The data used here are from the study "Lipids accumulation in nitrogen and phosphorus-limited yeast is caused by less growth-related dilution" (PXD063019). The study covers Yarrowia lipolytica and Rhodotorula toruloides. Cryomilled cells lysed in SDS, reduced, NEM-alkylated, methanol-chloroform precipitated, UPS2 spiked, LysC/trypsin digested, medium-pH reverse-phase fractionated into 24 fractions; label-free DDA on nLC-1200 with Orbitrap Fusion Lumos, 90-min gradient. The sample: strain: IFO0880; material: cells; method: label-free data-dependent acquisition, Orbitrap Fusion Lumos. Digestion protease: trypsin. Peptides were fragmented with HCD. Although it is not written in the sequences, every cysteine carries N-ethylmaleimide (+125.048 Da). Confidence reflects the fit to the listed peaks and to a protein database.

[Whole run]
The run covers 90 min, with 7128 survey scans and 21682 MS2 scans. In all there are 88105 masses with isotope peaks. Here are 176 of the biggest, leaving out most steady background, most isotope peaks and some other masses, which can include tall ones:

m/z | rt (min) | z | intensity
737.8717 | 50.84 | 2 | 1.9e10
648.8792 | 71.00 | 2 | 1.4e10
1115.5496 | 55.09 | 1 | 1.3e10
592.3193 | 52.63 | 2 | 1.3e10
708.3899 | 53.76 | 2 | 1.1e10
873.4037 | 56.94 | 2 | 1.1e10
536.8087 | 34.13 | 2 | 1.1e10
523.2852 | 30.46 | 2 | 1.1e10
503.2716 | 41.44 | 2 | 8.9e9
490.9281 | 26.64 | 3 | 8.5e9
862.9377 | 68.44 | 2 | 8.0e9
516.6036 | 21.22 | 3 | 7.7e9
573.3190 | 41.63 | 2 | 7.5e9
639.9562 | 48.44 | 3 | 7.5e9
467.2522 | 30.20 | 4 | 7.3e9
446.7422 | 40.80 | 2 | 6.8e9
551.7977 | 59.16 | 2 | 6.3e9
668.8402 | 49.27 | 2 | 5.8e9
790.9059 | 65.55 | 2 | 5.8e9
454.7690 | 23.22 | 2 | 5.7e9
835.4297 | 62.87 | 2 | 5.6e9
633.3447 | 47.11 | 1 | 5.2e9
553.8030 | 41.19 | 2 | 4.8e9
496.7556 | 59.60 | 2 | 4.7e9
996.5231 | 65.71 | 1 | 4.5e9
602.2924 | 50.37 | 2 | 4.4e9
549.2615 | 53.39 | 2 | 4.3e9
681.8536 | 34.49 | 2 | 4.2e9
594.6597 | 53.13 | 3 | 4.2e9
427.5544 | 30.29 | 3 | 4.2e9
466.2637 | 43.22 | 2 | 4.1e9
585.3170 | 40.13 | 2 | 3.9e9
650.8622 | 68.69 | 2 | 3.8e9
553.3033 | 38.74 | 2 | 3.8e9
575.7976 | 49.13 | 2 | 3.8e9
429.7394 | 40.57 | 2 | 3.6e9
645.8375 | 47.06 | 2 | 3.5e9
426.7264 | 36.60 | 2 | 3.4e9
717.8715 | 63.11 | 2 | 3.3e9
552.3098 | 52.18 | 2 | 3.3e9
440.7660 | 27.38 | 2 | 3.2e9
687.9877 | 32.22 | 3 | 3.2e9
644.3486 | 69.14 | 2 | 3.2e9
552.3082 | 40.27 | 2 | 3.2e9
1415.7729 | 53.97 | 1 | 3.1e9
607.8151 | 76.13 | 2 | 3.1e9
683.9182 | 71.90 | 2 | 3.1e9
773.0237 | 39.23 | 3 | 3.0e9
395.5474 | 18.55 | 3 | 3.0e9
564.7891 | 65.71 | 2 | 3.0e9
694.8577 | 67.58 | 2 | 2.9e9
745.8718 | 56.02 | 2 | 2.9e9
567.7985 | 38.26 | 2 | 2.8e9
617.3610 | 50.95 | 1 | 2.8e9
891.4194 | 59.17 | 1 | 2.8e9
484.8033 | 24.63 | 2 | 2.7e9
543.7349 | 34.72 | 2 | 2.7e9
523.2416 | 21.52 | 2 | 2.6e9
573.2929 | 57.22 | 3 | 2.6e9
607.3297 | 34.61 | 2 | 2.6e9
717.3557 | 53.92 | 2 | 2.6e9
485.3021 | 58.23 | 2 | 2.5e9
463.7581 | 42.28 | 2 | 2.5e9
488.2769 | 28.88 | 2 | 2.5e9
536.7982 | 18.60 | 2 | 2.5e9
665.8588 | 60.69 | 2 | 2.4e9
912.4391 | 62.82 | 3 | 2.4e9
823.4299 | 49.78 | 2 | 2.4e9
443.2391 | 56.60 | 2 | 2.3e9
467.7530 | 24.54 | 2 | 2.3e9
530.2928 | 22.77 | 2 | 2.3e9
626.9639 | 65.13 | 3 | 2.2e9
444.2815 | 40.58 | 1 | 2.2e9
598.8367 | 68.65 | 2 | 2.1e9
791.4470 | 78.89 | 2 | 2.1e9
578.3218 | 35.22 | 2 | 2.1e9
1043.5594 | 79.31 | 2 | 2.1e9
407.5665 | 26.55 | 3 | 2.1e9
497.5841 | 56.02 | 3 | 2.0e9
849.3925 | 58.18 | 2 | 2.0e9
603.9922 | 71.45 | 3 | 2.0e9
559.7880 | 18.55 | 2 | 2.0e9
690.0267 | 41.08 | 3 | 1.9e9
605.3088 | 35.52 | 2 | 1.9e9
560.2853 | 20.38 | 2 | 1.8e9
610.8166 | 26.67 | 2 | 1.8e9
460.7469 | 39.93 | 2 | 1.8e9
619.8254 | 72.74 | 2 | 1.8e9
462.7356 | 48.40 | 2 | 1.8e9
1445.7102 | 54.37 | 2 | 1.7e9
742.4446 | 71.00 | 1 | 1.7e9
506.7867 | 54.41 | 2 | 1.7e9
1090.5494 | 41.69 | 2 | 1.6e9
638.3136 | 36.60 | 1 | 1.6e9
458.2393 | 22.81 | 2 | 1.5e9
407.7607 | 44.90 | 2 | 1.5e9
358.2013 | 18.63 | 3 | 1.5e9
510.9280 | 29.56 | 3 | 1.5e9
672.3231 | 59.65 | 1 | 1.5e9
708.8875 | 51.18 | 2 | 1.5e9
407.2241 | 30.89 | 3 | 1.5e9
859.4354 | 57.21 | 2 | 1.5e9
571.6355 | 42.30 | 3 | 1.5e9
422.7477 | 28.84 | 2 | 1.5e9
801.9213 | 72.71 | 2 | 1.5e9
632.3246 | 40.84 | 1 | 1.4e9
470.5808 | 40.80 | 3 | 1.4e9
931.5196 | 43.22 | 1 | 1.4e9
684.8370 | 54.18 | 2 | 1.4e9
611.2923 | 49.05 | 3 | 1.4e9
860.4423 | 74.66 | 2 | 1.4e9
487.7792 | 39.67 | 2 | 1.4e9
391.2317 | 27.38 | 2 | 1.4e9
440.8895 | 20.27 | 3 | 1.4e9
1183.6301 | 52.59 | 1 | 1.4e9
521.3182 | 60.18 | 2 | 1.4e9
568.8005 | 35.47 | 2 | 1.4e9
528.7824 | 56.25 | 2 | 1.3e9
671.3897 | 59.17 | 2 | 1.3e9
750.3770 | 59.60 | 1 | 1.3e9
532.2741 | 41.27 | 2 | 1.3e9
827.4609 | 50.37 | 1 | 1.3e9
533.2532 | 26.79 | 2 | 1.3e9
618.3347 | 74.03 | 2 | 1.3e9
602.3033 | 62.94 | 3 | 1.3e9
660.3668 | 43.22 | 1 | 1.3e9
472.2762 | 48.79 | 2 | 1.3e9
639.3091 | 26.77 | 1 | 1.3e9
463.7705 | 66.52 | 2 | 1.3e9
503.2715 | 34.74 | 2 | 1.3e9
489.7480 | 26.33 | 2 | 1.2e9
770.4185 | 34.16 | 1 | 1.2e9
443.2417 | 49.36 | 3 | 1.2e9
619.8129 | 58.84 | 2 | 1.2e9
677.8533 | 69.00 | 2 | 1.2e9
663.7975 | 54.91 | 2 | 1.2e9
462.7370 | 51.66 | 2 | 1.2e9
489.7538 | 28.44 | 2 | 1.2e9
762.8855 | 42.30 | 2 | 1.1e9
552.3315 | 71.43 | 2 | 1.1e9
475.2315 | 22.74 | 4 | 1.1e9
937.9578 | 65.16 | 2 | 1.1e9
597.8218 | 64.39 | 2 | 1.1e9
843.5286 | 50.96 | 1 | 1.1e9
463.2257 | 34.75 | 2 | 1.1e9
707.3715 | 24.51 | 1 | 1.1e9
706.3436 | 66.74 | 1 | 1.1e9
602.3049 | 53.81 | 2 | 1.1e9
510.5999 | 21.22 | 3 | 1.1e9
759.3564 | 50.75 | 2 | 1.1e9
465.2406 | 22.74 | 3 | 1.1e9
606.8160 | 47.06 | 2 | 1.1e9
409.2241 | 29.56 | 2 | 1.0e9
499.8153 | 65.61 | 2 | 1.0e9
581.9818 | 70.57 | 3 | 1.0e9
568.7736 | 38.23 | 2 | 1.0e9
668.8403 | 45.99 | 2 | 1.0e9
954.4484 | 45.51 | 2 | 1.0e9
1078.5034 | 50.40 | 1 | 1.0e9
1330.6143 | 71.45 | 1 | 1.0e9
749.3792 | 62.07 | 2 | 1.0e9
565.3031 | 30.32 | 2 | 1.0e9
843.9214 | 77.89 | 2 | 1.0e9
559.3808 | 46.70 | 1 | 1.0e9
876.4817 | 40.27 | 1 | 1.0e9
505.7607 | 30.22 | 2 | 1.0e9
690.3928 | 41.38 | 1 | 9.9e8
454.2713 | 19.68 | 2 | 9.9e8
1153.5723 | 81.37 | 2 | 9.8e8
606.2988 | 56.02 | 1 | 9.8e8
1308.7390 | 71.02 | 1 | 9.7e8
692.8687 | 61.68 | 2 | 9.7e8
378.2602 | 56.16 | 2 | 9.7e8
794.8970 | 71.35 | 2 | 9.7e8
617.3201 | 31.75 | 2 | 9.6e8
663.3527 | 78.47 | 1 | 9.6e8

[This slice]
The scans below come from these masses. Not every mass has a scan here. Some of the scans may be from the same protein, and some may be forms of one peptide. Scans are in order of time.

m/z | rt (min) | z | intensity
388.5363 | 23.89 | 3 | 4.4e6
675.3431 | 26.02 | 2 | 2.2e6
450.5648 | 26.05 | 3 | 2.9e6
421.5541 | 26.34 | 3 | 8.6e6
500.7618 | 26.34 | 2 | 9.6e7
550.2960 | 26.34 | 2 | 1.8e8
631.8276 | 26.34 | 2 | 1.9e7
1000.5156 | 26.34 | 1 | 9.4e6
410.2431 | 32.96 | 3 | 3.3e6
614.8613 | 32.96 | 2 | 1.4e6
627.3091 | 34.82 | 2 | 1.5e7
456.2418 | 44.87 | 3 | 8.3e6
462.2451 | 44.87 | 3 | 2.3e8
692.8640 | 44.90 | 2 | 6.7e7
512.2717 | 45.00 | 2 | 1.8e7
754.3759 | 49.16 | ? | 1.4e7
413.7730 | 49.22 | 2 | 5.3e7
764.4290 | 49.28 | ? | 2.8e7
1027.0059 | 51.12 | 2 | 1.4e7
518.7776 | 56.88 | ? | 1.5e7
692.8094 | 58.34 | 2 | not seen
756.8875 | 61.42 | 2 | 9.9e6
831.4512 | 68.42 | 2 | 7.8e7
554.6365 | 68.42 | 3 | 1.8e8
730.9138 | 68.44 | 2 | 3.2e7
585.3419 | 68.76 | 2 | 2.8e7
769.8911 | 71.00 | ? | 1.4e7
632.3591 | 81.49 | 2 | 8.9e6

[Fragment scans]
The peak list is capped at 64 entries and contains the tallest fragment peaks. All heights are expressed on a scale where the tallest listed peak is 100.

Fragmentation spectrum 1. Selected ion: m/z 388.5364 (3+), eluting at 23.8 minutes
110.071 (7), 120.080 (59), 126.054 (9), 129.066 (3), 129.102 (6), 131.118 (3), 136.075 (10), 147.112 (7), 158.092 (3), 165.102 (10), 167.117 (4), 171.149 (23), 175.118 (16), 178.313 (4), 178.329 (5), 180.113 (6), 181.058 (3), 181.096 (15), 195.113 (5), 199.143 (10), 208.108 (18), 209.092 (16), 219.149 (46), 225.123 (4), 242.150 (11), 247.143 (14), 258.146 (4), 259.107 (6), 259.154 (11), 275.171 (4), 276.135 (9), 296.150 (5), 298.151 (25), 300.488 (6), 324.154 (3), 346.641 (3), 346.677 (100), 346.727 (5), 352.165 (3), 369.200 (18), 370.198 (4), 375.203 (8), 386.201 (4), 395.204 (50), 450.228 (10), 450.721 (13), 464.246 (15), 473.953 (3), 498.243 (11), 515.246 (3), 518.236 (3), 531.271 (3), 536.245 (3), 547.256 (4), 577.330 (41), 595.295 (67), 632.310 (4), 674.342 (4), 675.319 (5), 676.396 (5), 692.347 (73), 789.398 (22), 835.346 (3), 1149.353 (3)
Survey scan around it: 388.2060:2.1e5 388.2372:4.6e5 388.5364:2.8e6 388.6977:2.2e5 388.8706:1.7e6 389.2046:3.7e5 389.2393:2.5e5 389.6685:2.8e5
Labelled peaks: 175.118 y1; 369.200 y3; 498.243 y4; 595.295 y5; 298.151 y5^2; 692.347 y6; 346.677 y6^2; 789.398 y7; 395.204 y7^2; 247.143 b2; 375.203 b3; 158.092 y1-NH3; 674.342 y6-H2O; 675.319 y6-NH3; 386.201 y7-H2O^2; 450.228 y8-H2O^2; 450.721 y8-NH3^2; 219.149 a2; 167.117 internal PP-CO; 195.113 internal PP; 276.135 internal FQ; 324.154 internal PPE; 518.236 internal PPEGH; 110.071 immonium H; 120.080 immonium F
Possible identities:
1. VFQPPPEGHR (prob. 99%)
From: RNA helicase (FGENESH: predicted gene_5.173, A0A0K3CDU6)

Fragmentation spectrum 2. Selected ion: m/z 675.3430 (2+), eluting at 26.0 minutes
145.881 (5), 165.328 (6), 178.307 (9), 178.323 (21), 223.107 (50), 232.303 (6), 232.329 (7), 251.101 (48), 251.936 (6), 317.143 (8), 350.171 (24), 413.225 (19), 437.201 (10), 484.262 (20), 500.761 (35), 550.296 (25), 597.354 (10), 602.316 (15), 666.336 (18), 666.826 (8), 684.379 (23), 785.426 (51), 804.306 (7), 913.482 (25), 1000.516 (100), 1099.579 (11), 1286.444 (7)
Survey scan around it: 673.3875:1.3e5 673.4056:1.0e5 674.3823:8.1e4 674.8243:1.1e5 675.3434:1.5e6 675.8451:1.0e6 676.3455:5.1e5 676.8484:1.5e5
Labelled peaks: 413.225 y3; 484.262 y4; 684.379 y6; 785.426 y7; 913.482 y8; 1000.516 y9; 500.761 y9^2; 1099.579 y10; 550.296 y10^2; 251.101 b2; 350.171 b3; 437.201 b4; 223.107 a2; 666.336 precursor-H2O^2; 666.826 precursor-NH3^2; 317.143 internal SQT
Possible identities:
1. SYVSQTSIAHTR (prob. 99%)
From: D-fructose-6-phosphate amidotransferase (Rt10032_c03g1513, A0A511KC35)

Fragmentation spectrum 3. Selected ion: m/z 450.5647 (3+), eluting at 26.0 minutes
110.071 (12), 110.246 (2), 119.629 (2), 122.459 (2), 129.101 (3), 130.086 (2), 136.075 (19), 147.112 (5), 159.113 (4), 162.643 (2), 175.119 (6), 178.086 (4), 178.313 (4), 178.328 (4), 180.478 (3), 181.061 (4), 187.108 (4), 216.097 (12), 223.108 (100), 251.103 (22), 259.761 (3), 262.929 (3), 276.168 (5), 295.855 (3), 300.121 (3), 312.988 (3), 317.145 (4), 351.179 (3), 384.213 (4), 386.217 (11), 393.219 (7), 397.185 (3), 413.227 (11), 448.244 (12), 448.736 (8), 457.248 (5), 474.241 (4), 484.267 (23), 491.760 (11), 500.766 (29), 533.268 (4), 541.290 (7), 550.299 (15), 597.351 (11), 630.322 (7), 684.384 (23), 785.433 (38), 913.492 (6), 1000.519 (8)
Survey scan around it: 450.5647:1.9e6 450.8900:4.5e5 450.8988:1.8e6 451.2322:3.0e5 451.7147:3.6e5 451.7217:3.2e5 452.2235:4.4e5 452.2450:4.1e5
Same neutral mass as scan 2, at another charge and at about the same time. Shared peaks include scan 2's y3, y4, y6, y7, y8, y9, y9^2 and y10^2.
Labelled peaks: 175.119 y1; 276.168 y2; 413.227 y3; 484.267 y4; 597.351 y5; 684.384 y6; 785.433 y7; 393.219 y7^2; 913.492 y8; 457.248 y8^2; 1000.519 y9; 500.766 y9^2; 550.299 y10^2; 251.103 b2; 384.213 y7-H2O^2; 448.244 y8-H2O^2; 448.736 y8-NH3^2; 491.760 y9-H2O^2; 541.290 y10-H2O^2; 223.108 a2; 159.113 internal VS-CO; 187.108 internal VS; 216.097 internal SQ; 317.145 internal SQT; 110.071 immonium H; 136.075 immonium Y
Possible identities:
1. SYVSQTSIAHTR (prob. 99%)
From: D-fructose-6-phosphate amidotransferase (Rt10032_c03g1513, A0A511KC35)

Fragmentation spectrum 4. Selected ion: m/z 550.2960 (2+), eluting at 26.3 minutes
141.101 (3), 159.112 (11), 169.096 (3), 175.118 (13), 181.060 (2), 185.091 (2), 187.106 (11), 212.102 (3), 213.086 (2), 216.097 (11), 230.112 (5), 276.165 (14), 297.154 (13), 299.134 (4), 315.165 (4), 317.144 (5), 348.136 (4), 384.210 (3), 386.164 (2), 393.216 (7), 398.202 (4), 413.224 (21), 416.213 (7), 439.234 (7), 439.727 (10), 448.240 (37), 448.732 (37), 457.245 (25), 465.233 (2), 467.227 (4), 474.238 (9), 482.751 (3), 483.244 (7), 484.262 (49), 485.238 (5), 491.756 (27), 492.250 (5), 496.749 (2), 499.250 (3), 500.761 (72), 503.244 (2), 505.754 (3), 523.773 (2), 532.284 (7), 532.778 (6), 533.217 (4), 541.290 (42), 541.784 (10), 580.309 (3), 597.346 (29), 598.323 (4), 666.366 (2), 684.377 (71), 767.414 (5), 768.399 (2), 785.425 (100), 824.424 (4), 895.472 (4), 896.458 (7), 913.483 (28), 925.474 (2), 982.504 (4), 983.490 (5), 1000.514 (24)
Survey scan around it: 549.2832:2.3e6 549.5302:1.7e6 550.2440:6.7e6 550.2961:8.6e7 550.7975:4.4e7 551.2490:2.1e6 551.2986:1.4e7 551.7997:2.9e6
Compared with scan 2, the neutral mass is about 250.09 Da lighter. Recurring here: that scan's y3, y4, y6, y7, y8, y9 and y9^2. Moved by the same mass: scan 2's b4 to 187.106 (b2 here).
Labelled peaks: 175.118 y1; 276.165 y2; 413.224 y3; 484.262 y4; 597.346 y5; 684.377 y6; 785.425 y7; 393.216 y7^2; 913.483 y8; 457.245 y8^2; 1000.514 y9; 500.761 y9^2; 187.106 b2; 315.165 b3; 416.213 b4; 503.244 b5; 824.424 b8; 925.474 b9; 666.366 y6-H2O; 767.414 y7-H2O; 768.399 y7-NH3; 384.210 y7-H2O^2; 895.472 y8-H2O; 896.458 y8-NH3; 448.240 y8-H2O^2; 448.732 y8-NH3^2; 982.504 y9-H2O; 983.490 y9-NH3; 491.756 y9-H2O^2; 492.250 y9-NH3^2; 169.096 b2-H2O; 297.154 b3-H2O; 398.202 b4-H2O; 485.238 b5-H2O; 598.323 b6-H2O; 159.112 a2; 541.290 precursor-H2O^2; 541.784 precursor-NH3^2; 212.102 internal QT-H2O; 216.097 internal SQ; 230.112 internal QT; 299.134 internal SQT-H2O; 317.144 internal SQT
Possible identities:
1. VSQTSIAHTR (prob. 99%)
From: D-fructose-6-phosphate amidotransferase (Rt10032_c03g1513, A0A511KC35)

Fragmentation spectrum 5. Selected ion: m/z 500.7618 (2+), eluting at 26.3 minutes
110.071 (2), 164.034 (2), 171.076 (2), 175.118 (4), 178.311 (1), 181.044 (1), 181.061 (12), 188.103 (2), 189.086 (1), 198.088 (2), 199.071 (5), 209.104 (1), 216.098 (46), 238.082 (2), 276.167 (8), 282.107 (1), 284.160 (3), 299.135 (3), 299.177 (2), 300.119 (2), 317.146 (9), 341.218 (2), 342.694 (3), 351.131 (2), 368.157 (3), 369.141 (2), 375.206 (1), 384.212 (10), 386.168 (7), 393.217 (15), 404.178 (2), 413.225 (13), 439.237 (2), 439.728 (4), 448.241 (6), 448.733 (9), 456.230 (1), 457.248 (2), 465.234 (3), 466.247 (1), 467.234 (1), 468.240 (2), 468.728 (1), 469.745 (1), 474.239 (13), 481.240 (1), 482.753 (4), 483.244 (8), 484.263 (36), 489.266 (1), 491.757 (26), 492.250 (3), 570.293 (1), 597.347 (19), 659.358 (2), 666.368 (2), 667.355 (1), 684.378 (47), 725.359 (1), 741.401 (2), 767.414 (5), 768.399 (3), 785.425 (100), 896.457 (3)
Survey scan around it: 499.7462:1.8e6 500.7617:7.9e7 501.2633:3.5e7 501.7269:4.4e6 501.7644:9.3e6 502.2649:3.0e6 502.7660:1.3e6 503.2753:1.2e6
Compared with scan 4, the neutral mass is about 99.07 Da lighter. The two peak together, so the shorter may have broken off the longer in the ion source. Recurring here: that scan's y2, y3, y4, y5, y6, y7, y7^2 and y8^2. Moved by the same mass: scan 4's b3 to 216.098 (b2 here), b4 to 317.146 (b3 here), b5 to 404.178 (b4 here), b8 to 725.359 (b7 here).
Labelled peaks: 175.118 y1; 276.167 y2; 413.225 y3; 484.263 y4; 597.347 y5; 299.177 y5^2; 684.378 y6; 342.694 y6^2; 785.425 y7; 393.217 y7^2; 457.248 y8^2; 216.098 b2; 317.146 b3; 404.178 b4; 725.359 b7; 466.247 y4-H2O; 467.234 y4-NH3; 666.368 y6-H2O; 667.355 y6-NH3; 767.414 y7-H2O; 768.399 y7-NH3; 384.212 y7-H2O^2; 896.457 y8-NH3; 448.241 y8-H2O^2; 448.733 y8-NH3^2; 198.088 b2-H2O; 199.071 b2-NH3; 299.135 b3-H2O; 300.119 b3-NH3; 386.168 b4-H2O; 570.293 b6-H2O; 188.103 a2; 491.757 precursor-H2O^2; 492.250 precursor-NH3^2; 171.076 internal TS-H2O; 189.086 internal TS; 209.104 internal AH; 110.071 immonium H
Possible identities:
1. SQTSIAHTR (prob. 99%)
From: D-fructose-6-phosphate amidotransferase (Rt10032_c03g1513, A0A511KC35)

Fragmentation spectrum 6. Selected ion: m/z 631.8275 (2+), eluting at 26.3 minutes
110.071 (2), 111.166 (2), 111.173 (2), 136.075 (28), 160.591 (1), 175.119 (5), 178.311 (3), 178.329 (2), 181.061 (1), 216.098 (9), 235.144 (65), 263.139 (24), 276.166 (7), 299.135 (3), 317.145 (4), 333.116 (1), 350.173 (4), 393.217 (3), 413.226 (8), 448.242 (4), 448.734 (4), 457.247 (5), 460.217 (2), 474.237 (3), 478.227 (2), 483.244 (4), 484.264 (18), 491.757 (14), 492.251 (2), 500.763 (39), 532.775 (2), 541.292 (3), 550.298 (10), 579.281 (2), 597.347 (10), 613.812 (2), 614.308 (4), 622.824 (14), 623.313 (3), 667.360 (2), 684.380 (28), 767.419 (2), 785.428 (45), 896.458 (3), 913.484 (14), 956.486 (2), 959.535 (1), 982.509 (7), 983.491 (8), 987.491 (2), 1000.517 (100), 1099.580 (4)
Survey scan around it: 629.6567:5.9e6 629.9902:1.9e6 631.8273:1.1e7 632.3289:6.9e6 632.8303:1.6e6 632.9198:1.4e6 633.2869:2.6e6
Against scan 2, the neutral mass is about 87.03 Da lighter. Recurring here: scan 2's y4, y6, y7, y8, y9, y9^2, y10 and y10^2. Moved by the same mass: that scan's b3 to 263.139 (b2 here), b4 to 350.173 (b3 here).
Labelled peaks: 175.119 y1; 276.166 y2; 413.226 y3; 484.264 y4; 597.347 y5; 684.380 y6; 785.428 y7; 393.217 y7^2; 913.484 y8; 457.247 y8^2; 1000.517 y9; 500.763 y9^2; 1099.580 y10; 550.298 y10^2; 263.139 b2; 350.173 b3; 478.227 b4; 579.281 b5; 987.491 b9; 767.419 y7-H2O; 896.458 y8-NH3; 448.242 y8-H2O^2; 448.734 y8-NH3^2; 982.509 y9-H2O; 983.491 y9-NH3; 491.757 y9-H2O^2; 492.251 y9-NH3^2; 541.292 y10-H2O^2; 460.217 b4-H2O; 235.144 a2; 622.824 precursor-H2O^2; 623.313 precursor-NH3^2; 216.098 internal SQ; 299.135 internal SQT-H2O; 317.145 internal SQT; 110.071 immonium H; 136.075 immonium Y
Possible identities:
1. YVSQTSIAHTR (prob. 99%)
From: D-fructose-6-phosphate amidotransferase (Rt10032_c03g1513, A0A511KC35)

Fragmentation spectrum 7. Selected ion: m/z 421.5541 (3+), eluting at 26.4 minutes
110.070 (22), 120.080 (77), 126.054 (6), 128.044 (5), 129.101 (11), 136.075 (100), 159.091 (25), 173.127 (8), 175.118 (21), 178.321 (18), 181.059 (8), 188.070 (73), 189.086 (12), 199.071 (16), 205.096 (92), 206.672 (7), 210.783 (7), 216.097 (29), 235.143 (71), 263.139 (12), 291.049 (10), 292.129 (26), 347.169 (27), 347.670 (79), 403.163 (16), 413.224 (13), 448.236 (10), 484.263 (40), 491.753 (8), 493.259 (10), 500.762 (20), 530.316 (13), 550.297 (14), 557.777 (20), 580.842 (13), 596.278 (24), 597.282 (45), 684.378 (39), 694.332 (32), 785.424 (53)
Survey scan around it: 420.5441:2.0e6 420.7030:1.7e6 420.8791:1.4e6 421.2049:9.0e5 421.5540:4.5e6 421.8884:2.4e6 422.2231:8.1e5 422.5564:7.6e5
Same neutral mass as scan 6, in a different charge state and at about the same time. Shared peaks include scan 6's b2, y1, y3, y4, y6, y7, y9^2 and y10^2.
Labelled peaks: 175.118 y1; 413.224 y3; 484.263 y4; 684.378 y6; 785.424 y7; 500.762 y9^2; 550.297 y10^2; 263.139 b2; 448.236 y8-H2O^2; 491.753 y9-H2O^2; 235.143 a2; 110.070 immonium H; 136.075 immonium Y
Possible identities:
1. YVSQTSIAHTR (prob. 99%)
From: D-fructose-6-phosphate amidotransferase (Rt10032_c03g1513, A0A511KC35)

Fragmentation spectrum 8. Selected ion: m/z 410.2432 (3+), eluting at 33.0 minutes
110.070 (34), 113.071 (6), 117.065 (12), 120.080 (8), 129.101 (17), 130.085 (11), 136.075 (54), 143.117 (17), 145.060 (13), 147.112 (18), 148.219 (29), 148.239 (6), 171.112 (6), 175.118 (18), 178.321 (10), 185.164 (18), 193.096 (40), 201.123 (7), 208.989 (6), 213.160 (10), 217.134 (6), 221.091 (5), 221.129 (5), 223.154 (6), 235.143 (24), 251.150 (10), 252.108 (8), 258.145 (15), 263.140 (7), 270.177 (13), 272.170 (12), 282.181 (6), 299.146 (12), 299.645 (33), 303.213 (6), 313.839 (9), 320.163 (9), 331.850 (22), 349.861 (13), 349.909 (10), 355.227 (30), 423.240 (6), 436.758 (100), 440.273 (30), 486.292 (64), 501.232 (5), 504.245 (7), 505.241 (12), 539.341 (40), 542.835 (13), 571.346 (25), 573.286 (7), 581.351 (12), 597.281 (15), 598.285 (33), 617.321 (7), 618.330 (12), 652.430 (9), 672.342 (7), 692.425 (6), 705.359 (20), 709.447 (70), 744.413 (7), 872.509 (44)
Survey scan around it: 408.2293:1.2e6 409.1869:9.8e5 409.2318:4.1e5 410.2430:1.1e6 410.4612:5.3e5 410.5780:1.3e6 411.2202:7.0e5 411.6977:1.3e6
Labelled peaks: 147.112 y1; 303.213 y2; 440.273 y3; 539.341 y4; 270.177 y4^2; 652.430 y5; 709.447 y6; 355.227 y6^2; 872.509 y7; 436.758 y7^2; 486.292 y8^2; 542.835 y9^2; 571.346 y10^2; 145.060 b2; 258.145 b3; 129.101 y1-H2O; 130.085 y1-NH3; 692.425 y6-NH3; 117.065 a2; 143.117 internal GI-CO; 171.112 internal GI; 185.164 internal IV-CO; 193.096 internal YG-CO; 213.160 internal IV; 221.091 internal YG; 235.143 internal VY-CO; 263.140 internal VY; 110.070 immonium H; 136.075 immonium Y
Possible identities:
1. SGIVYGIVHRK (prob. 99%)
From: ATP synthase F(0) complex subunit e, mitochondrial (Rt10032_c02g0764, A0A511K8S9)

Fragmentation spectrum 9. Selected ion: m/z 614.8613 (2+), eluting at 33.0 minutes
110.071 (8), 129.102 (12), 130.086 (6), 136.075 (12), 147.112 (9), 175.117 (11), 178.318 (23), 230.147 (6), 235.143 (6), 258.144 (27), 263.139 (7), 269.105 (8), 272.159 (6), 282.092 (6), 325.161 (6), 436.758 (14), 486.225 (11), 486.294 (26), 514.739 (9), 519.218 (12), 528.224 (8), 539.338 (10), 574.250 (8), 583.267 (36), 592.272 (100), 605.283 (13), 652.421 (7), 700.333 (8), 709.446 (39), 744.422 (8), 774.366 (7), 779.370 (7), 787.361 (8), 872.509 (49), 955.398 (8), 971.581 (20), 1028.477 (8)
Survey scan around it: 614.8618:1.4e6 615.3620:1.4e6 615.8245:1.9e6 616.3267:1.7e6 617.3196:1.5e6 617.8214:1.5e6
Same neutral mass as scan 8, in a different charge state and at about the same time. The peaks in common include that scan's b3, y1, y4, y5, y6, y7, y7^2 and y8^2.
Labelled peaks: 147.112 y1; 539.338 y4; 652.421 y5; 709.446 y6; 872.509 y7; 436.758 y7^2; 971.581 y8; 486.294 y8^2; 258.144 b3; 129.102 y1-H2O; 130.086 y1-NH3; 230.147 a3; 235.143 internal VY-CO; 263.139 internal VY; 110.071 immonium H; 136.075 immonium Y
Possible identities:
1. SGIVYGIVHRK (prob. 99%)
From: ATP synthase F(0) complex subunit e, mitochondrial (Rt10032_c02g0764, A0A511K8S9)

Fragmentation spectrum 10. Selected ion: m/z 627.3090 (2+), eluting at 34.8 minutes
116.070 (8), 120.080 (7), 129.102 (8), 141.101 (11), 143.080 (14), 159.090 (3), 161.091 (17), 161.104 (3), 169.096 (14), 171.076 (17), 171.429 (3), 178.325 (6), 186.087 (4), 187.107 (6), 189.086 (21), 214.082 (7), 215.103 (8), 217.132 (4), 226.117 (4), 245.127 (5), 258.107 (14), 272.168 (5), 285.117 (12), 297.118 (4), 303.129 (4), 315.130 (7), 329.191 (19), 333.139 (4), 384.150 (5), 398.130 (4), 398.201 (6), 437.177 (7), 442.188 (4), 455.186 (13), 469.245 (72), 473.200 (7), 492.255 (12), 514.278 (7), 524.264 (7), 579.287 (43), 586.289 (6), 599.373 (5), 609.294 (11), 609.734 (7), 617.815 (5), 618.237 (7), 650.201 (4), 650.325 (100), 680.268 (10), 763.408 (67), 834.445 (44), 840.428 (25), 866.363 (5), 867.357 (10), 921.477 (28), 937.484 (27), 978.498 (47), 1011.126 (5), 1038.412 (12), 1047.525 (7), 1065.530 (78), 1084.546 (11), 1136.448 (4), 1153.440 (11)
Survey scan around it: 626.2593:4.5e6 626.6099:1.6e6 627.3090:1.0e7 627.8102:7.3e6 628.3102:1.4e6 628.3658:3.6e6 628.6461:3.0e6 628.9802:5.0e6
Labelled peaks: 272.168 y2; 329.191 y3; 492.255 y4; 579.287 y5; 650.325 y6; 763.408 y7; 834.445 y8; 921.477 y9; 978.498 y10; 1065.530 y11; 189.086 b2; 333.139 b4; 1047.525 y11-H2O; 524.264 y11-H2O^2; 171.076 b2-H2O; 258.107 b3-H2O; 315.130 b4-H2O; 473.200 b6-H2O; 161.091 a2; 303.129 internal SGSA
Possible identities:
1. STSGSALASYGPR (prob. 99%)
From: Golgi apyrase (Rt10032_c02g0937, A0A511K992)

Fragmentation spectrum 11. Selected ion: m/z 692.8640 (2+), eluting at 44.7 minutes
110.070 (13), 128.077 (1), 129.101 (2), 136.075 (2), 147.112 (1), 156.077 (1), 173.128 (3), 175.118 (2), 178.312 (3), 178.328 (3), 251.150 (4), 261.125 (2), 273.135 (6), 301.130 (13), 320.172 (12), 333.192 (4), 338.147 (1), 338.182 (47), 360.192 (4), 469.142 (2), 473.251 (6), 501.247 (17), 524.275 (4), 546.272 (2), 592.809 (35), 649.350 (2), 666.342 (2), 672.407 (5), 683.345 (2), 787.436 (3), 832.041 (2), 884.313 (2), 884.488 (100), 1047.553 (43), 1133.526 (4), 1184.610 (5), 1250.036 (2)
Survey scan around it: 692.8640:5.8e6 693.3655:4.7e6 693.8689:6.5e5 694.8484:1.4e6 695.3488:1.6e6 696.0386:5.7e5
Labelled peaks: 175.118 y1; 672.407 y6; 787.436 y7; 884.488 y8; 1047.553 y9; 524.275 y9^2; 1184.610 y10; 592.809 y10^2; 649.350 y11^2; 338.182 b3; 501.247 b4; 320.172 b3-H2O; 173.128 a2; 473.251 a4; 251.150 internal IH; 261.125 internal YP; 273.135 internal HY-CO; 301.130 internal HY; 110.070 immonium H; 136.075 immonium Y
Possible identities:
1. SIHYPDEVVVAR (prob. 99%)
From: D-fructose-6-phosphate amidotransferase (Rt10032_c03g1513, A0A511KC35)

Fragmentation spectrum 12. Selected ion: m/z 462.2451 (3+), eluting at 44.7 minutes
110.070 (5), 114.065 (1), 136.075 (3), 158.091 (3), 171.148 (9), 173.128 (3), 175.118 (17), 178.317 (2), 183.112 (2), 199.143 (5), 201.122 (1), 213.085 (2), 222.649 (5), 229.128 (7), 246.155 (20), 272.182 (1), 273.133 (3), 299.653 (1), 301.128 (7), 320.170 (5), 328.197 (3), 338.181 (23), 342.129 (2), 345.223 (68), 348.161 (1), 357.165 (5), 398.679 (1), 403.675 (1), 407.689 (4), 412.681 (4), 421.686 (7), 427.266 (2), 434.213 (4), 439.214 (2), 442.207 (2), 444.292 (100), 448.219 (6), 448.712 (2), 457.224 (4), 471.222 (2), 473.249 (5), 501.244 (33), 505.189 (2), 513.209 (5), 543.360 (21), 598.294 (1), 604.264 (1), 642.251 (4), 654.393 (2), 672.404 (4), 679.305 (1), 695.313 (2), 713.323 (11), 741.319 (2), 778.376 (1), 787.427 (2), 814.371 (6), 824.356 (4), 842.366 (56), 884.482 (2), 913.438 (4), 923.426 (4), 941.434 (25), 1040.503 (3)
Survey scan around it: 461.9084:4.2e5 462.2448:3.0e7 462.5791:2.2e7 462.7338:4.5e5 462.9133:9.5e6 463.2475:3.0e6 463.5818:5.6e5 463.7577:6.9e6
The same neutral mass as scan 11, in a different charge state and at about the same time. Shared peaks include that scan's b3, b4, y1, y6, y7 and y8.
Labelled peaks: 175.118 y1; 246.155 y2; 345.223 y3; 444.292 y4; 222.649 y4^2; 543.360 y5; 272.182 y5^2; 672.404 y6; 787.427 y7; 884.482 y8; 201.122 b2; 338.181 b3; 501.244 b4; 598.294 b5; 299.653 b5^2; 713.323 b6; 357.165 b6^2; 842.366 b7; 421.686 b7^2; 941.434 b8; 471.222 b8^2; 1040.503 b9; 158.091 y1-NH3; 229.128 y2-NH3; 328.197 y3-NH3; 427.266 y4-NH3; 654.393 y6-H2O; 183.112 b2-H2O; 320.170 b3-H2O; 695.313 b6-H2O; 348.161 b6-H2O^2; 824.356 b7-H2O; 412.681 b7-H2O^2; 923.426 b8-H2O; 173.128 a2; 473.249 a4; 814.371 a7; 913.438 a8; 171.148 internal VV-CO; 199.143 internal VV; 213.085 internal PD; 273.133 internal HY-CO; 301.128 internal HY; 342.129 internal PDE; 505.189 internal YPDE; 513.209 internal HYPD; 110.070 immonium H; 136.075 immonium Y
Possible identities:
1. SIHYPDEVVVAR (prob. 99%)
From: D-fructose-6-phosphate amidotransferase (Rt10032_c03g1513, A0A511KC35)

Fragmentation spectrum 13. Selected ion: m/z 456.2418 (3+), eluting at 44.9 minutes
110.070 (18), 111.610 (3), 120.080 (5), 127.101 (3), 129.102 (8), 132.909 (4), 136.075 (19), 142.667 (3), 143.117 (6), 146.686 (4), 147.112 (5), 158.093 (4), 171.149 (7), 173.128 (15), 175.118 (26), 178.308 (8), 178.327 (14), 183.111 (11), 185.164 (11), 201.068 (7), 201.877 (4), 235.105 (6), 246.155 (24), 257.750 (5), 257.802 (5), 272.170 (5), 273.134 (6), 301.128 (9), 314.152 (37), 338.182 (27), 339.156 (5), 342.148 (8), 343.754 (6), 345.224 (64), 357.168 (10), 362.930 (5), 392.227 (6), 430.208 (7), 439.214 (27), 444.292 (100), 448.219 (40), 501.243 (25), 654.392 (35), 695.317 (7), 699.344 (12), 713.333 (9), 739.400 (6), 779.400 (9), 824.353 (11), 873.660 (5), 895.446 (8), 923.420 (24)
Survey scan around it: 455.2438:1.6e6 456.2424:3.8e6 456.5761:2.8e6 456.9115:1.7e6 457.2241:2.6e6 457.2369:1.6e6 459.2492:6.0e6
Compared with scan 11, this peptide measures about 18.01 Da lighter. Shared peaks include that scan's b3, b4 and y1. Moved by the same mass: that scan's y6 to 654.392.
Labelled peaks: 175.118 y1; 246.155 y2; 345.224 y3; 444.292 y4; 654.392 y6; 338.182 b3; 501.243 b4; 713.333 b6; 357.168 b6^2; 824.353 b7; 923.420 b8; 158.093 y1-NH3; 183.111 b2-H2O; 695.317 b6-H2O; 173.128 a2; 273.134 internal HY-CO; 301.128 internal HY; 110.070 immonium H; 136.075 immonium Y
Possible identities:
1. SIHYPDE[-18.0106]VVVAR (prob. 75%)
2. SIHYPD[-18.0106]EVVVAR (prob. 15%)
From: D-fructose-6-phosphate amidotransferase (Rt10032_c03g1513, A0A511KC35)

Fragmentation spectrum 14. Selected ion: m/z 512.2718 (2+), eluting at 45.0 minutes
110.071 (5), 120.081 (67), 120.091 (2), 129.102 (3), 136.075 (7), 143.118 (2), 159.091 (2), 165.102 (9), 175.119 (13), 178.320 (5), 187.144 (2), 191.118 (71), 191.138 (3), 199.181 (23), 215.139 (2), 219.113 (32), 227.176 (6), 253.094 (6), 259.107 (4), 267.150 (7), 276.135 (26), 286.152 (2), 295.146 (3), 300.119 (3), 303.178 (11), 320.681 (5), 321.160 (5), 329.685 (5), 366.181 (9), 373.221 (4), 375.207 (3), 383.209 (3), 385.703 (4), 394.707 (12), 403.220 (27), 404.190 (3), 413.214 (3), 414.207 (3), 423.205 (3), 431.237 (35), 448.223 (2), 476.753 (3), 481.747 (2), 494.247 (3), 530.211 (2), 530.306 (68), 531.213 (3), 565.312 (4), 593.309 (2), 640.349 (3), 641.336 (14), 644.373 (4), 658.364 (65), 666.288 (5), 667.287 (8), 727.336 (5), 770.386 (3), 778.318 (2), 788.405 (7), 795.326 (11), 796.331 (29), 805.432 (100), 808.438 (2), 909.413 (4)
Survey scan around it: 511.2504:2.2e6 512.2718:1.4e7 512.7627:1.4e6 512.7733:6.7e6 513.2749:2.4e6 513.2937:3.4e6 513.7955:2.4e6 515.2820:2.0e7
Labelled peaks: 175.119 y1; 303.178 y2; 431.237 y3; 530.306 y4; 658.364 y5; 329.685 y5^2; 805.432 y6; 403.220 y6^2; 476.753 y7^2; 219.113 b2; 366.181 b3; 593.309 b5; 286.152 y2-NH3; 414.207 y3-NH3; 641.336 y5-NH3; 788.405 y6-NH3; 394.707 y6-NH3^2; 191.118 a2; 565.312 a5; 267.150 internal FF-CO; 276.135 internal FQ; 295.146 internal FF; 423.205 internal FFQ; 120.081 immonium F
Possible identities:
1. AFFQVQQR (prob. 99%)
From: RNA helicase (FGENESH: predicted gene_5.173, A0A0K3CDU6)

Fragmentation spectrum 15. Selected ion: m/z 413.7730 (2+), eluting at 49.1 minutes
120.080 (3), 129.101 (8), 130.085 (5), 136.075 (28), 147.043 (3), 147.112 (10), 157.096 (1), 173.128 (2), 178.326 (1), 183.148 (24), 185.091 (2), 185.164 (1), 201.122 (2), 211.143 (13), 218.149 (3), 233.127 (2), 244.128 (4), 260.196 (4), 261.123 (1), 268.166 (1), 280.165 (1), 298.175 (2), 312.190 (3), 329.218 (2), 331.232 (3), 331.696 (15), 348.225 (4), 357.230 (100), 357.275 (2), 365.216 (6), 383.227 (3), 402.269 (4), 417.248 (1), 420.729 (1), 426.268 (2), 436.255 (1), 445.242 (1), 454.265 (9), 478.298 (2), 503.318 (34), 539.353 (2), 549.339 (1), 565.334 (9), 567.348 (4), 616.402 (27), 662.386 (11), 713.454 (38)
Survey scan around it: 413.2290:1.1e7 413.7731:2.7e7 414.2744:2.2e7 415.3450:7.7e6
Labelled peaks: 147.112 y1; 260.196 y2; 331.232 y3; 402.269 y4; 503.318 y5; 616.402 y6; 713.454 y7; 357.230 y7^2; 211.143 b2; 567.348 b6; 129.101 y1-H2O; 130.085 y1-NH3; 348.225 y7-H2O^2; 478.298 b5-H2O; 549.339 b6-H2O; 183.148 a2; 539.353 a6; 244.128 internal TAA; 312.190 internal PIT; 383.227 internal PITA; 454.265 internal PITAA
Possible identities:
1. IPITAALK (prob. 98%)
From: Putative ATP-dependent Clp-type protease (FGENESH: predicted gene_11.104, A0A0K3CM21)

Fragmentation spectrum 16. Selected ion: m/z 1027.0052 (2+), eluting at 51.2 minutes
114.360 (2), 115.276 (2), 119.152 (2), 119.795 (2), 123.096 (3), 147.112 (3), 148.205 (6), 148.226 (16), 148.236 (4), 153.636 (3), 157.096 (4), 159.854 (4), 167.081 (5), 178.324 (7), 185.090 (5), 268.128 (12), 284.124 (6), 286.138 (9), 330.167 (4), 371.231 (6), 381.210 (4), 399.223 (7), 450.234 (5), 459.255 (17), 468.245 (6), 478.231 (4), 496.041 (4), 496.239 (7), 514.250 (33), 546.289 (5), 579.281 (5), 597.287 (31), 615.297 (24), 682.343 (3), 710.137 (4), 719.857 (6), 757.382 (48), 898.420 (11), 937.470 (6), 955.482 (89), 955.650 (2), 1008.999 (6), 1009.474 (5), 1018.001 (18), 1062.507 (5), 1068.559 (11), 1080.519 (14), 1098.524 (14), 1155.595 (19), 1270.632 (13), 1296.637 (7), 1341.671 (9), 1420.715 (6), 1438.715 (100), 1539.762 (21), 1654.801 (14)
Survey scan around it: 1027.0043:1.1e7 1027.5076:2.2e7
Labelled peaks: 147.112 y1; 459.255 y4; 546.289 y5; 757.382 y7; 955.482 y9; 1068.559 y10; 1155.595 y11; 1270.632 y12; 1341.671 y13; 1438.715 y14; 719.857 y14^2; 1539.762 y15; 1654.801 y16; 185.090 b2; 286.138 b3; 399.223 b4; 514.250 b5; 615.297 b6; 898.420 b9; 1098.524 b11; 1296.637 b13; 937.470 y9-H2O; 1420.715 y14-H2O; 167.081 b2-H2O; 268.128 b3-H2O; 381.210 b4-H2O; 496.239 b5-H2O; 597.287 b6-H2O; 1080.519 b11-H2O; 157.096 a2; 371.231 a4; 1018.001 precursor-H2O^2; 284.124 internal PAD; 330.167 internal TLD
Possible identities:
1. PSTLDTPADSLPTPNSPSQK (prob. 99%)
From: Thioredoxin-like fold domain-containing protein (FGENESH: predicted gene_1.324, A0A0K3C6I0)

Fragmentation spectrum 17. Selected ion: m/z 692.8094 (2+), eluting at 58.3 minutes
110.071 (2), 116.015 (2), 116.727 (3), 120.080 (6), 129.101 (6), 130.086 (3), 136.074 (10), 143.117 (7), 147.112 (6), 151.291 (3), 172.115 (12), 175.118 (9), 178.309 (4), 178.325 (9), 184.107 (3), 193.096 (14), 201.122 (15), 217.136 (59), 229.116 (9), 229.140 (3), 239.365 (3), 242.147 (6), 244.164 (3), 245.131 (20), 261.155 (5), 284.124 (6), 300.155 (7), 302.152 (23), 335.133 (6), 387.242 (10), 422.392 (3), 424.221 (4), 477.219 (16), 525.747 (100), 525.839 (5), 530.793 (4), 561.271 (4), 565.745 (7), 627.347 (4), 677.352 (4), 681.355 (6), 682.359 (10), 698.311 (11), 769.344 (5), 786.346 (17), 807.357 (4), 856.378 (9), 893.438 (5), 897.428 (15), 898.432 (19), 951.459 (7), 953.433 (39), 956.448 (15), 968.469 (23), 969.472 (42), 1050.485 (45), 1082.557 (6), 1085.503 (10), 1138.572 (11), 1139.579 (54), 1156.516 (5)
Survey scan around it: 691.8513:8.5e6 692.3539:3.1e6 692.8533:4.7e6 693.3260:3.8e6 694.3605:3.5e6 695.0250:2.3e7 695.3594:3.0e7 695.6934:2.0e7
Labelled peaks: 175.118 y1; 698.311 y6; 769.344 y7; 856.378 y8; 953.433 y9; 477.219 y9^2; 1050.485 y10; 525.747 y10^2; 335.133 b3; 193.096 a2; 120.080 immonium F; 136.074 immonium Y
Possible identities:
1. GYNPPSAGMFGMR (prob. 99%)
From: Putative ATP-dependent Clp-type protease (FGENESH: predicted gene_11.104, A0A0K3CM21)

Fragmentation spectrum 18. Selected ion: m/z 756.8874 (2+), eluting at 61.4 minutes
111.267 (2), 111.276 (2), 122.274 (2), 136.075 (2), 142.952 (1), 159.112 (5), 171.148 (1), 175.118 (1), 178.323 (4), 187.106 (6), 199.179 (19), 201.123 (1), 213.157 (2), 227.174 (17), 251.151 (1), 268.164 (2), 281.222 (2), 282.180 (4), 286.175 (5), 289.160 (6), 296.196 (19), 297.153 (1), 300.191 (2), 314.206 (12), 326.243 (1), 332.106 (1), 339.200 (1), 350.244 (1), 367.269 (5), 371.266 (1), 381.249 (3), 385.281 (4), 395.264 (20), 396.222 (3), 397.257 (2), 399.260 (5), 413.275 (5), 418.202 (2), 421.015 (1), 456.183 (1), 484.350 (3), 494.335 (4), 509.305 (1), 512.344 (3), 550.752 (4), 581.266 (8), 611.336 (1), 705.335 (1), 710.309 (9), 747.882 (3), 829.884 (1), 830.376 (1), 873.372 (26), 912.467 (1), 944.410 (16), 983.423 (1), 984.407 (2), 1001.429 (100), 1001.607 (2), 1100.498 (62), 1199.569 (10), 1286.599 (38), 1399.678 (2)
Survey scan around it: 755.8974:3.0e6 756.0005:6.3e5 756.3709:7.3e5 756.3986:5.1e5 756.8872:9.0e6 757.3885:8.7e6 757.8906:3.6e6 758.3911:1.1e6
Labelled peaks: 175.118 y1; 289.160 y3; 418.202 y4; 581.266 y5; 710.309 y6; 873.372 y7; 944.410 y8; 1001.429 y9; 1100.498 y10; 550.752 y10^2; 1199.569 y11; 1286.599 y12; 1399.678 y13; 227.174 b2; 314.206 b3; 413.275 b4; 512.344 b5; 983.423 y9-H2O; 984.407 y9-NH3; 296.196 b3-H2O; 395.264 b4-H2O; 494.335 b5-H2O; 199.179 a2; 385.281 a4; 484.350 a5; 747.882 precursor-H2O^2; 159.112 internal SV-CO; 187.106 internal SV; 201.123 internal LS; 268.164 internal SVV-H2O; 282.180 internal LSV-H2O; 286.175 internal SVV; 300.191 internal LSV; 399.260 internal LSVV; 136.075 immonium Y
Possible identities:
1. LLSVVGAYEYEGGR (prob. 99%)
From: RNA helicase (FGENESH: predicted gene_5.173, A0A0K3CDU6)

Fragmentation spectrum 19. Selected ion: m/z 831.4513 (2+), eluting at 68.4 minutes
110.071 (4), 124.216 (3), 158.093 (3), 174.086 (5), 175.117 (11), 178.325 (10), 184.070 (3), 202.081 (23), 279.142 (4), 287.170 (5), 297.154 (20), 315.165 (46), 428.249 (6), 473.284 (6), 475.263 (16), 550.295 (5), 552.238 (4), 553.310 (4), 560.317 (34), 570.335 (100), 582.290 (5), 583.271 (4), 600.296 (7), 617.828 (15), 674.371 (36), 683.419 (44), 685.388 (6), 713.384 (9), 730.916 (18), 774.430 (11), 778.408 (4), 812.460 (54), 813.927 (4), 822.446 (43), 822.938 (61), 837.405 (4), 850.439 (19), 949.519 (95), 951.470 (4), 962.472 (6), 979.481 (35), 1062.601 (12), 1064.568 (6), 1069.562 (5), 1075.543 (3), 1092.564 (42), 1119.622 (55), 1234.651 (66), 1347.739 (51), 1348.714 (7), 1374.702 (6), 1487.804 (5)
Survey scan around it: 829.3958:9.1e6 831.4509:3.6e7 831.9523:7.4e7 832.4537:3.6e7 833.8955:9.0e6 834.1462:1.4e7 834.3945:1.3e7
Labelled peaks: 175.117 y1; 473.284 y4; 570.335 y5; 683.419 y6; 812.460 y7; 949.519 y8; 475.263 y8^2; 1062.601 y9; 1119.622 y10; 560.317 y10^2; 1234.651 y11; 617.828 y11^2; 1347.739 y12; 674.371 y12^2; 730.916 y13^2; 774.430 y14^2; 202.081 b2; 315.165 b3; 428.249 b4; 600.296 b6; 713.384 b7; 850.439 b8; 979.481 b9; 1092.564 b10; 1374.702 b13; 158.093 y1-NH3; 553.310 y5-NH3; 184.070 b2-H2O; 297.154 b3-H2O; 582.290 b6-H2O; 583.271 b6-NH3; 1075.543 b10-NH3; 174.086 a2; 287.170 a3; 685.388 a7; 1064.568 a10; 822.446 precursor-H2O^2; 822.938 precursor-NH3^2; 110.071 immonium H
Possible identities:
1. NSIIDGLHELPGQIR (prob. 99%)
From: a variant or close relative of D-fructose-6-phosphate amidotransferase (Rt10032_c03g1513, A0A511KC35)

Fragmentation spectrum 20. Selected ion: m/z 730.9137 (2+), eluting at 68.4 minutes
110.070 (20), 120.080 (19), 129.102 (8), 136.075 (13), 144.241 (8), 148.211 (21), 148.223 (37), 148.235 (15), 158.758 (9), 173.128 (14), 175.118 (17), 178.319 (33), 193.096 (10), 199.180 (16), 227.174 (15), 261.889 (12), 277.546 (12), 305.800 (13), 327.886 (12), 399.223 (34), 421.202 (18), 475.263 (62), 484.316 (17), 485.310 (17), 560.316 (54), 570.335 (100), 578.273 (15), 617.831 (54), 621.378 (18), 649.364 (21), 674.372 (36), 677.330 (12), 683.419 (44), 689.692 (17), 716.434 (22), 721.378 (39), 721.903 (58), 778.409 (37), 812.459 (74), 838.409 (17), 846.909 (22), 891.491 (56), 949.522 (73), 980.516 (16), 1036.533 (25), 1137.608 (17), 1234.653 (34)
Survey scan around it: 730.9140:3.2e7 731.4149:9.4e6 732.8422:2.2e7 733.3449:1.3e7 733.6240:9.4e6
Compared with scan 19, the neutral mass is about 201.08 Da lighter. The two peak together, so the shorter may have broken off the longer in the ion source. The peaks in common include that scan's y6, y7, y8, y8^2, y10^2, y11, y11^2 and y12^2. Shifted by that mass: that scan's b4 to 227.174 (b2 here), b6 to 399.223 (b4 here), b8 to 649.364 (b6 here), b9 to 778.409 (b7 here), b10 to 891.491 (b8 here).
Labelled peaks: 175.118 y1; 570.335 y5; 683.419 y6; 812.459 y7; 949.522 y8; 475.263 y8^2; 560.316 y10^2; 1234.653 y11; 617.831 y11^2; 674.372 y12^2; 227.174 b2; 399.223 b4; 649.364 b6; 778.409 b7; 891.491 b8; 199.180 a2; 721.903 precursor-H2O^2; 110.070 immonium H
Possible identities:
1. IIDGLHELPGQIR (prob. 99%)
From: a variant or close relative of D-fructose-6-phosphate amidotransferase (Rt10032_c03g1513, A0A511KC35)

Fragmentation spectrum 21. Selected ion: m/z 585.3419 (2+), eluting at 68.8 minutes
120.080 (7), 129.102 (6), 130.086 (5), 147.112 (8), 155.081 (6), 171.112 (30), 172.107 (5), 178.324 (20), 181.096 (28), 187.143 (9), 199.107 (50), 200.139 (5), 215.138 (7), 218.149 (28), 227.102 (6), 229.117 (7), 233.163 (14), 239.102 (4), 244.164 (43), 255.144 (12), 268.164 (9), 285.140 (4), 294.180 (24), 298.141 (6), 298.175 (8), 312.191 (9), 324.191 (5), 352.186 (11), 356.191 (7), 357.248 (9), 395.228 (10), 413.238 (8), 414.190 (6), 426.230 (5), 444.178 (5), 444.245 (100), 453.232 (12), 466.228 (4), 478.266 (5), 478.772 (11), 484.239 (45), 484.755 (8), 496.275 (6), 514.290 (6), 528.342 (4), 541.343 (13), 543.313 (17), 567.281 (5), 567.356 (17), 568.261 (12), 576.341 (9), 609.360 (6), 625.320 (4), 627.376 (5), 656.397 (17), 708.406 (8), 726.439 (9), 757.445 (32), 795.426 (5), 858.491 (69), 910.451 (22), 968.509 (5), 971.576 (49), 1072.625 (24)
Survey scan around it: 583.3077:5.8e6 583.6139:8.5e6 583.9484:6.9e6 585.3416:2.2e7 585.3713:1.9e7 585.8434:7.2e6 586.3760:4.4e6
Labelled peaks: none made
Possible identities: none found

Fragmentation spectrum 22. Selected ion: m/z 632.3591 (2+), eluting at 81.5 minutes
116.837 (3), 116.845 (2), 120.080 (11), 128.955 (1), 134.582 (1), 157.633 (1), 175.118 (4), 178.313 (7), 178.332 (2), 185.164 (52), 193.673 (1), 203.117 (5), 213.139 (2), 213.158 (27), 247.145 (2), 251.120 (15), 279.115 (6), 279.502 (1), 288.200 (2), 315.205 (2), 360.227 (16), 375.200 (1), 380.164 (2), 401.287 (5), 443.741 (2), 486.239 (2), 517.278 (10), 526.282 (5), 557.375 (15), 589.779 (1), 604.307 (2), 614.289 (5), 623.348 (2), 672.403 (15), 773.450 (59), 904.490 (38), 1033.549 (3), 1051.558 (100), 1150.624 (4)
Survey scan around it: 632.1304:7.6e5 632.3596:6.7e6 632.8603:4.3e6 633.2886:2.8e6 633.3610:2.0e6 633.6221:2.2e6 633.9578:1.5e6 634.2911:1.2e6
Labelled peaks: 175.118 y1; 288.200 y2; 401.287 y3; 557.375 y5; 672.403 y6; 773.450 y7; 904.490 y8; 1051.558 y9; 526.282 y9^2; 1150.624 y10; 213.158 b2; 360.227 b3; 443.741 y8-H2O^2; 1033.549 y9-H2O; 517.278 y9-H2O^2; 185.164 a2; 623.348 precursor-H2O^2; 247.145 internal VF; 251.120 internal FM-CO; 279.115 internal FM; 380.164 internal FMT; 120.080 immonium F
Possible identities:
1. LVFMTDGVLLR (prob. 99%)
From: RNA helicase (FGENESH: predicted gene_5.173, A0A0K3CDU6)

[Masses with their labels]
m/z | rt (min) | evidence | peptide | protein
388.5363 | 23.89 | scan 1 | VFQPPPEGHR | RNA helicase (A0A0K3CDU6)
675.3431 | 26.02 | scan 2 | SYVSQTSIAHTR | D-fructose-6-phosphate amidotransferase (A0A511KC35)
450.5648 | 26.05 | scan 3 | SYVSQTSIAHTR | D-fructose-6-phosphate amidotransferase (A0A511KC35)
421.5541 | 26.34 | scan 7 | YVSQTSIAHTR | D-fructose-6-phosphate amidotransferase (A0A511KC35)
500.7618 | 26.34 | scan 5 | SQTSIAHTR | D-fructose-6-phosphate amidotransferase (A0A511KC35)
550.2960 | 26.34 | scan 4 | VSQTSIAHTR | D-fructose-6-phosphate amidotransferase (A0A511KC35)
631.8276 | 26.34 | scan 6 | YVSQTSIAHTR | D-fructose-6-phosphate amidotransferase (A0A511KC35)
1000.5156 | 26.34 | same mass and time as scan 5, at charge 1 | SQTSIAHTR | D-fructose-6-phosphate amidotransferase (A0A511KC35)
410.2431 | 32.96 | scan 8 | SGIVYGIVHRK | ATP synthase F(0) complex subunit e, mitochondrial (A0A511K8S9)
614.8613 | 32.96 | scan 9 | SGIVYGIVHRK | ATP synthase F(0) complex subunit e, mitochondrial (A0A511K8S9)
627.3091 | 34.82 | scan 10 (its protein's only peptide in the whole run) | STSGSALASYGPR | Golgi apyrase (A0A511K992) (rests on one peptide)
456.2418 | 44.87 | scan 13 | SIHYPDE[-18.0106]VVVAR (site uncertain) | D-fructose-6-phosphate amidotransferase (A0A511KC35)
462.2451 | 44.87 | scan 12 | SIHYPDEVVVAR | D-fructose-6-phosphate amidotransferase (A0A511KC35)
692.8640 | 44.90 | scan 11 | SIHYPDEVVVAR | D-fructose-6-phosphate amidotransferase (A0A511KC35)
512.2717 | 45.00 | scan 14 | AFFQVQQR | RNA helicase (A0A0K3CDU6)
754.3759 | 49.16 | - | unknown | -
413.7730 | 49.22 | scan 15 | IPITAALK | Putative ATP-dependent Clp-type protease (A0A0K3CM21)
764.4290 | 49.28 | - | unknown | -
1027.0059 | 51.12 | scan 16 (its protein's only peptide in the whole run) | PSTLDTPADSLPTPNSPSQK | Thioredoxin-like fold domain-containing protein (A0A0K3C6I0) (rests on one peptide)
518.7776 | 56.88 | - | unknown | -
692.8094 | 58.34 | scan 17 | GYNPPSAGMFGMR | Putative ATP-dependent Clp-type protease (A0A0K3CM21)
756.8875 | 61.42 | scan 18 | LLSVVGAYEYEGGR | RNA helicase (A0A0K3CDU6)
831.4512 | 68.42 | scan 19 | NSIIDGLHELPGQIR | a variant or close relative of D-fructose-6-phosphate amidotransferase (A0A511KC35)
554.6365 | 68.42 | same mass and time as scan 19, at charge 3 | NSIIDGLHELPGQIR | a variant or close relative of D-fructose-6-phosphate amidotransferase (A0A511KC35)
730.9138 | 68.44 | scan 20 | IIDGLHELPGQIR | a variant or close relative of D-fructose-6-phosphate amidotransferase (A0A511KC35)
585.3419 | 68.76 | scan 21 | unknown | -
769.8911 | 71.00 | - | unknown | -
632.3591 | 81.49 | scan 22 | LVFMTDGVLLR | RNA helicase (A0A0K3CDU6)

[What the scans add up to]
- Scans 1, 14, 18 and 22: 4 peptides of RNA helicase (FGENESH: predicted gene_5.173, A0A0K3CDU6). These scans cover residues 566-576, 848-857, 1097-1104 and 1118-1131 of its 1341 residues.
- Scans 2, 3, 4, 5, 6, 7, 11, 12, 13, 19 and 20: 7 peptides of D-fructose-6-phosphate amidotransferase (Rt10032_c03g1513, A0A511KC35) or of its close relatives.
- Scans 15 and 17: 2 peptides of Putative ATP-dependent Clp-type protease (FGENESH: predicted gene_11.104, A0A0K3CM21). These scans cover residues 504-516 and 627-634 of its 764 residues.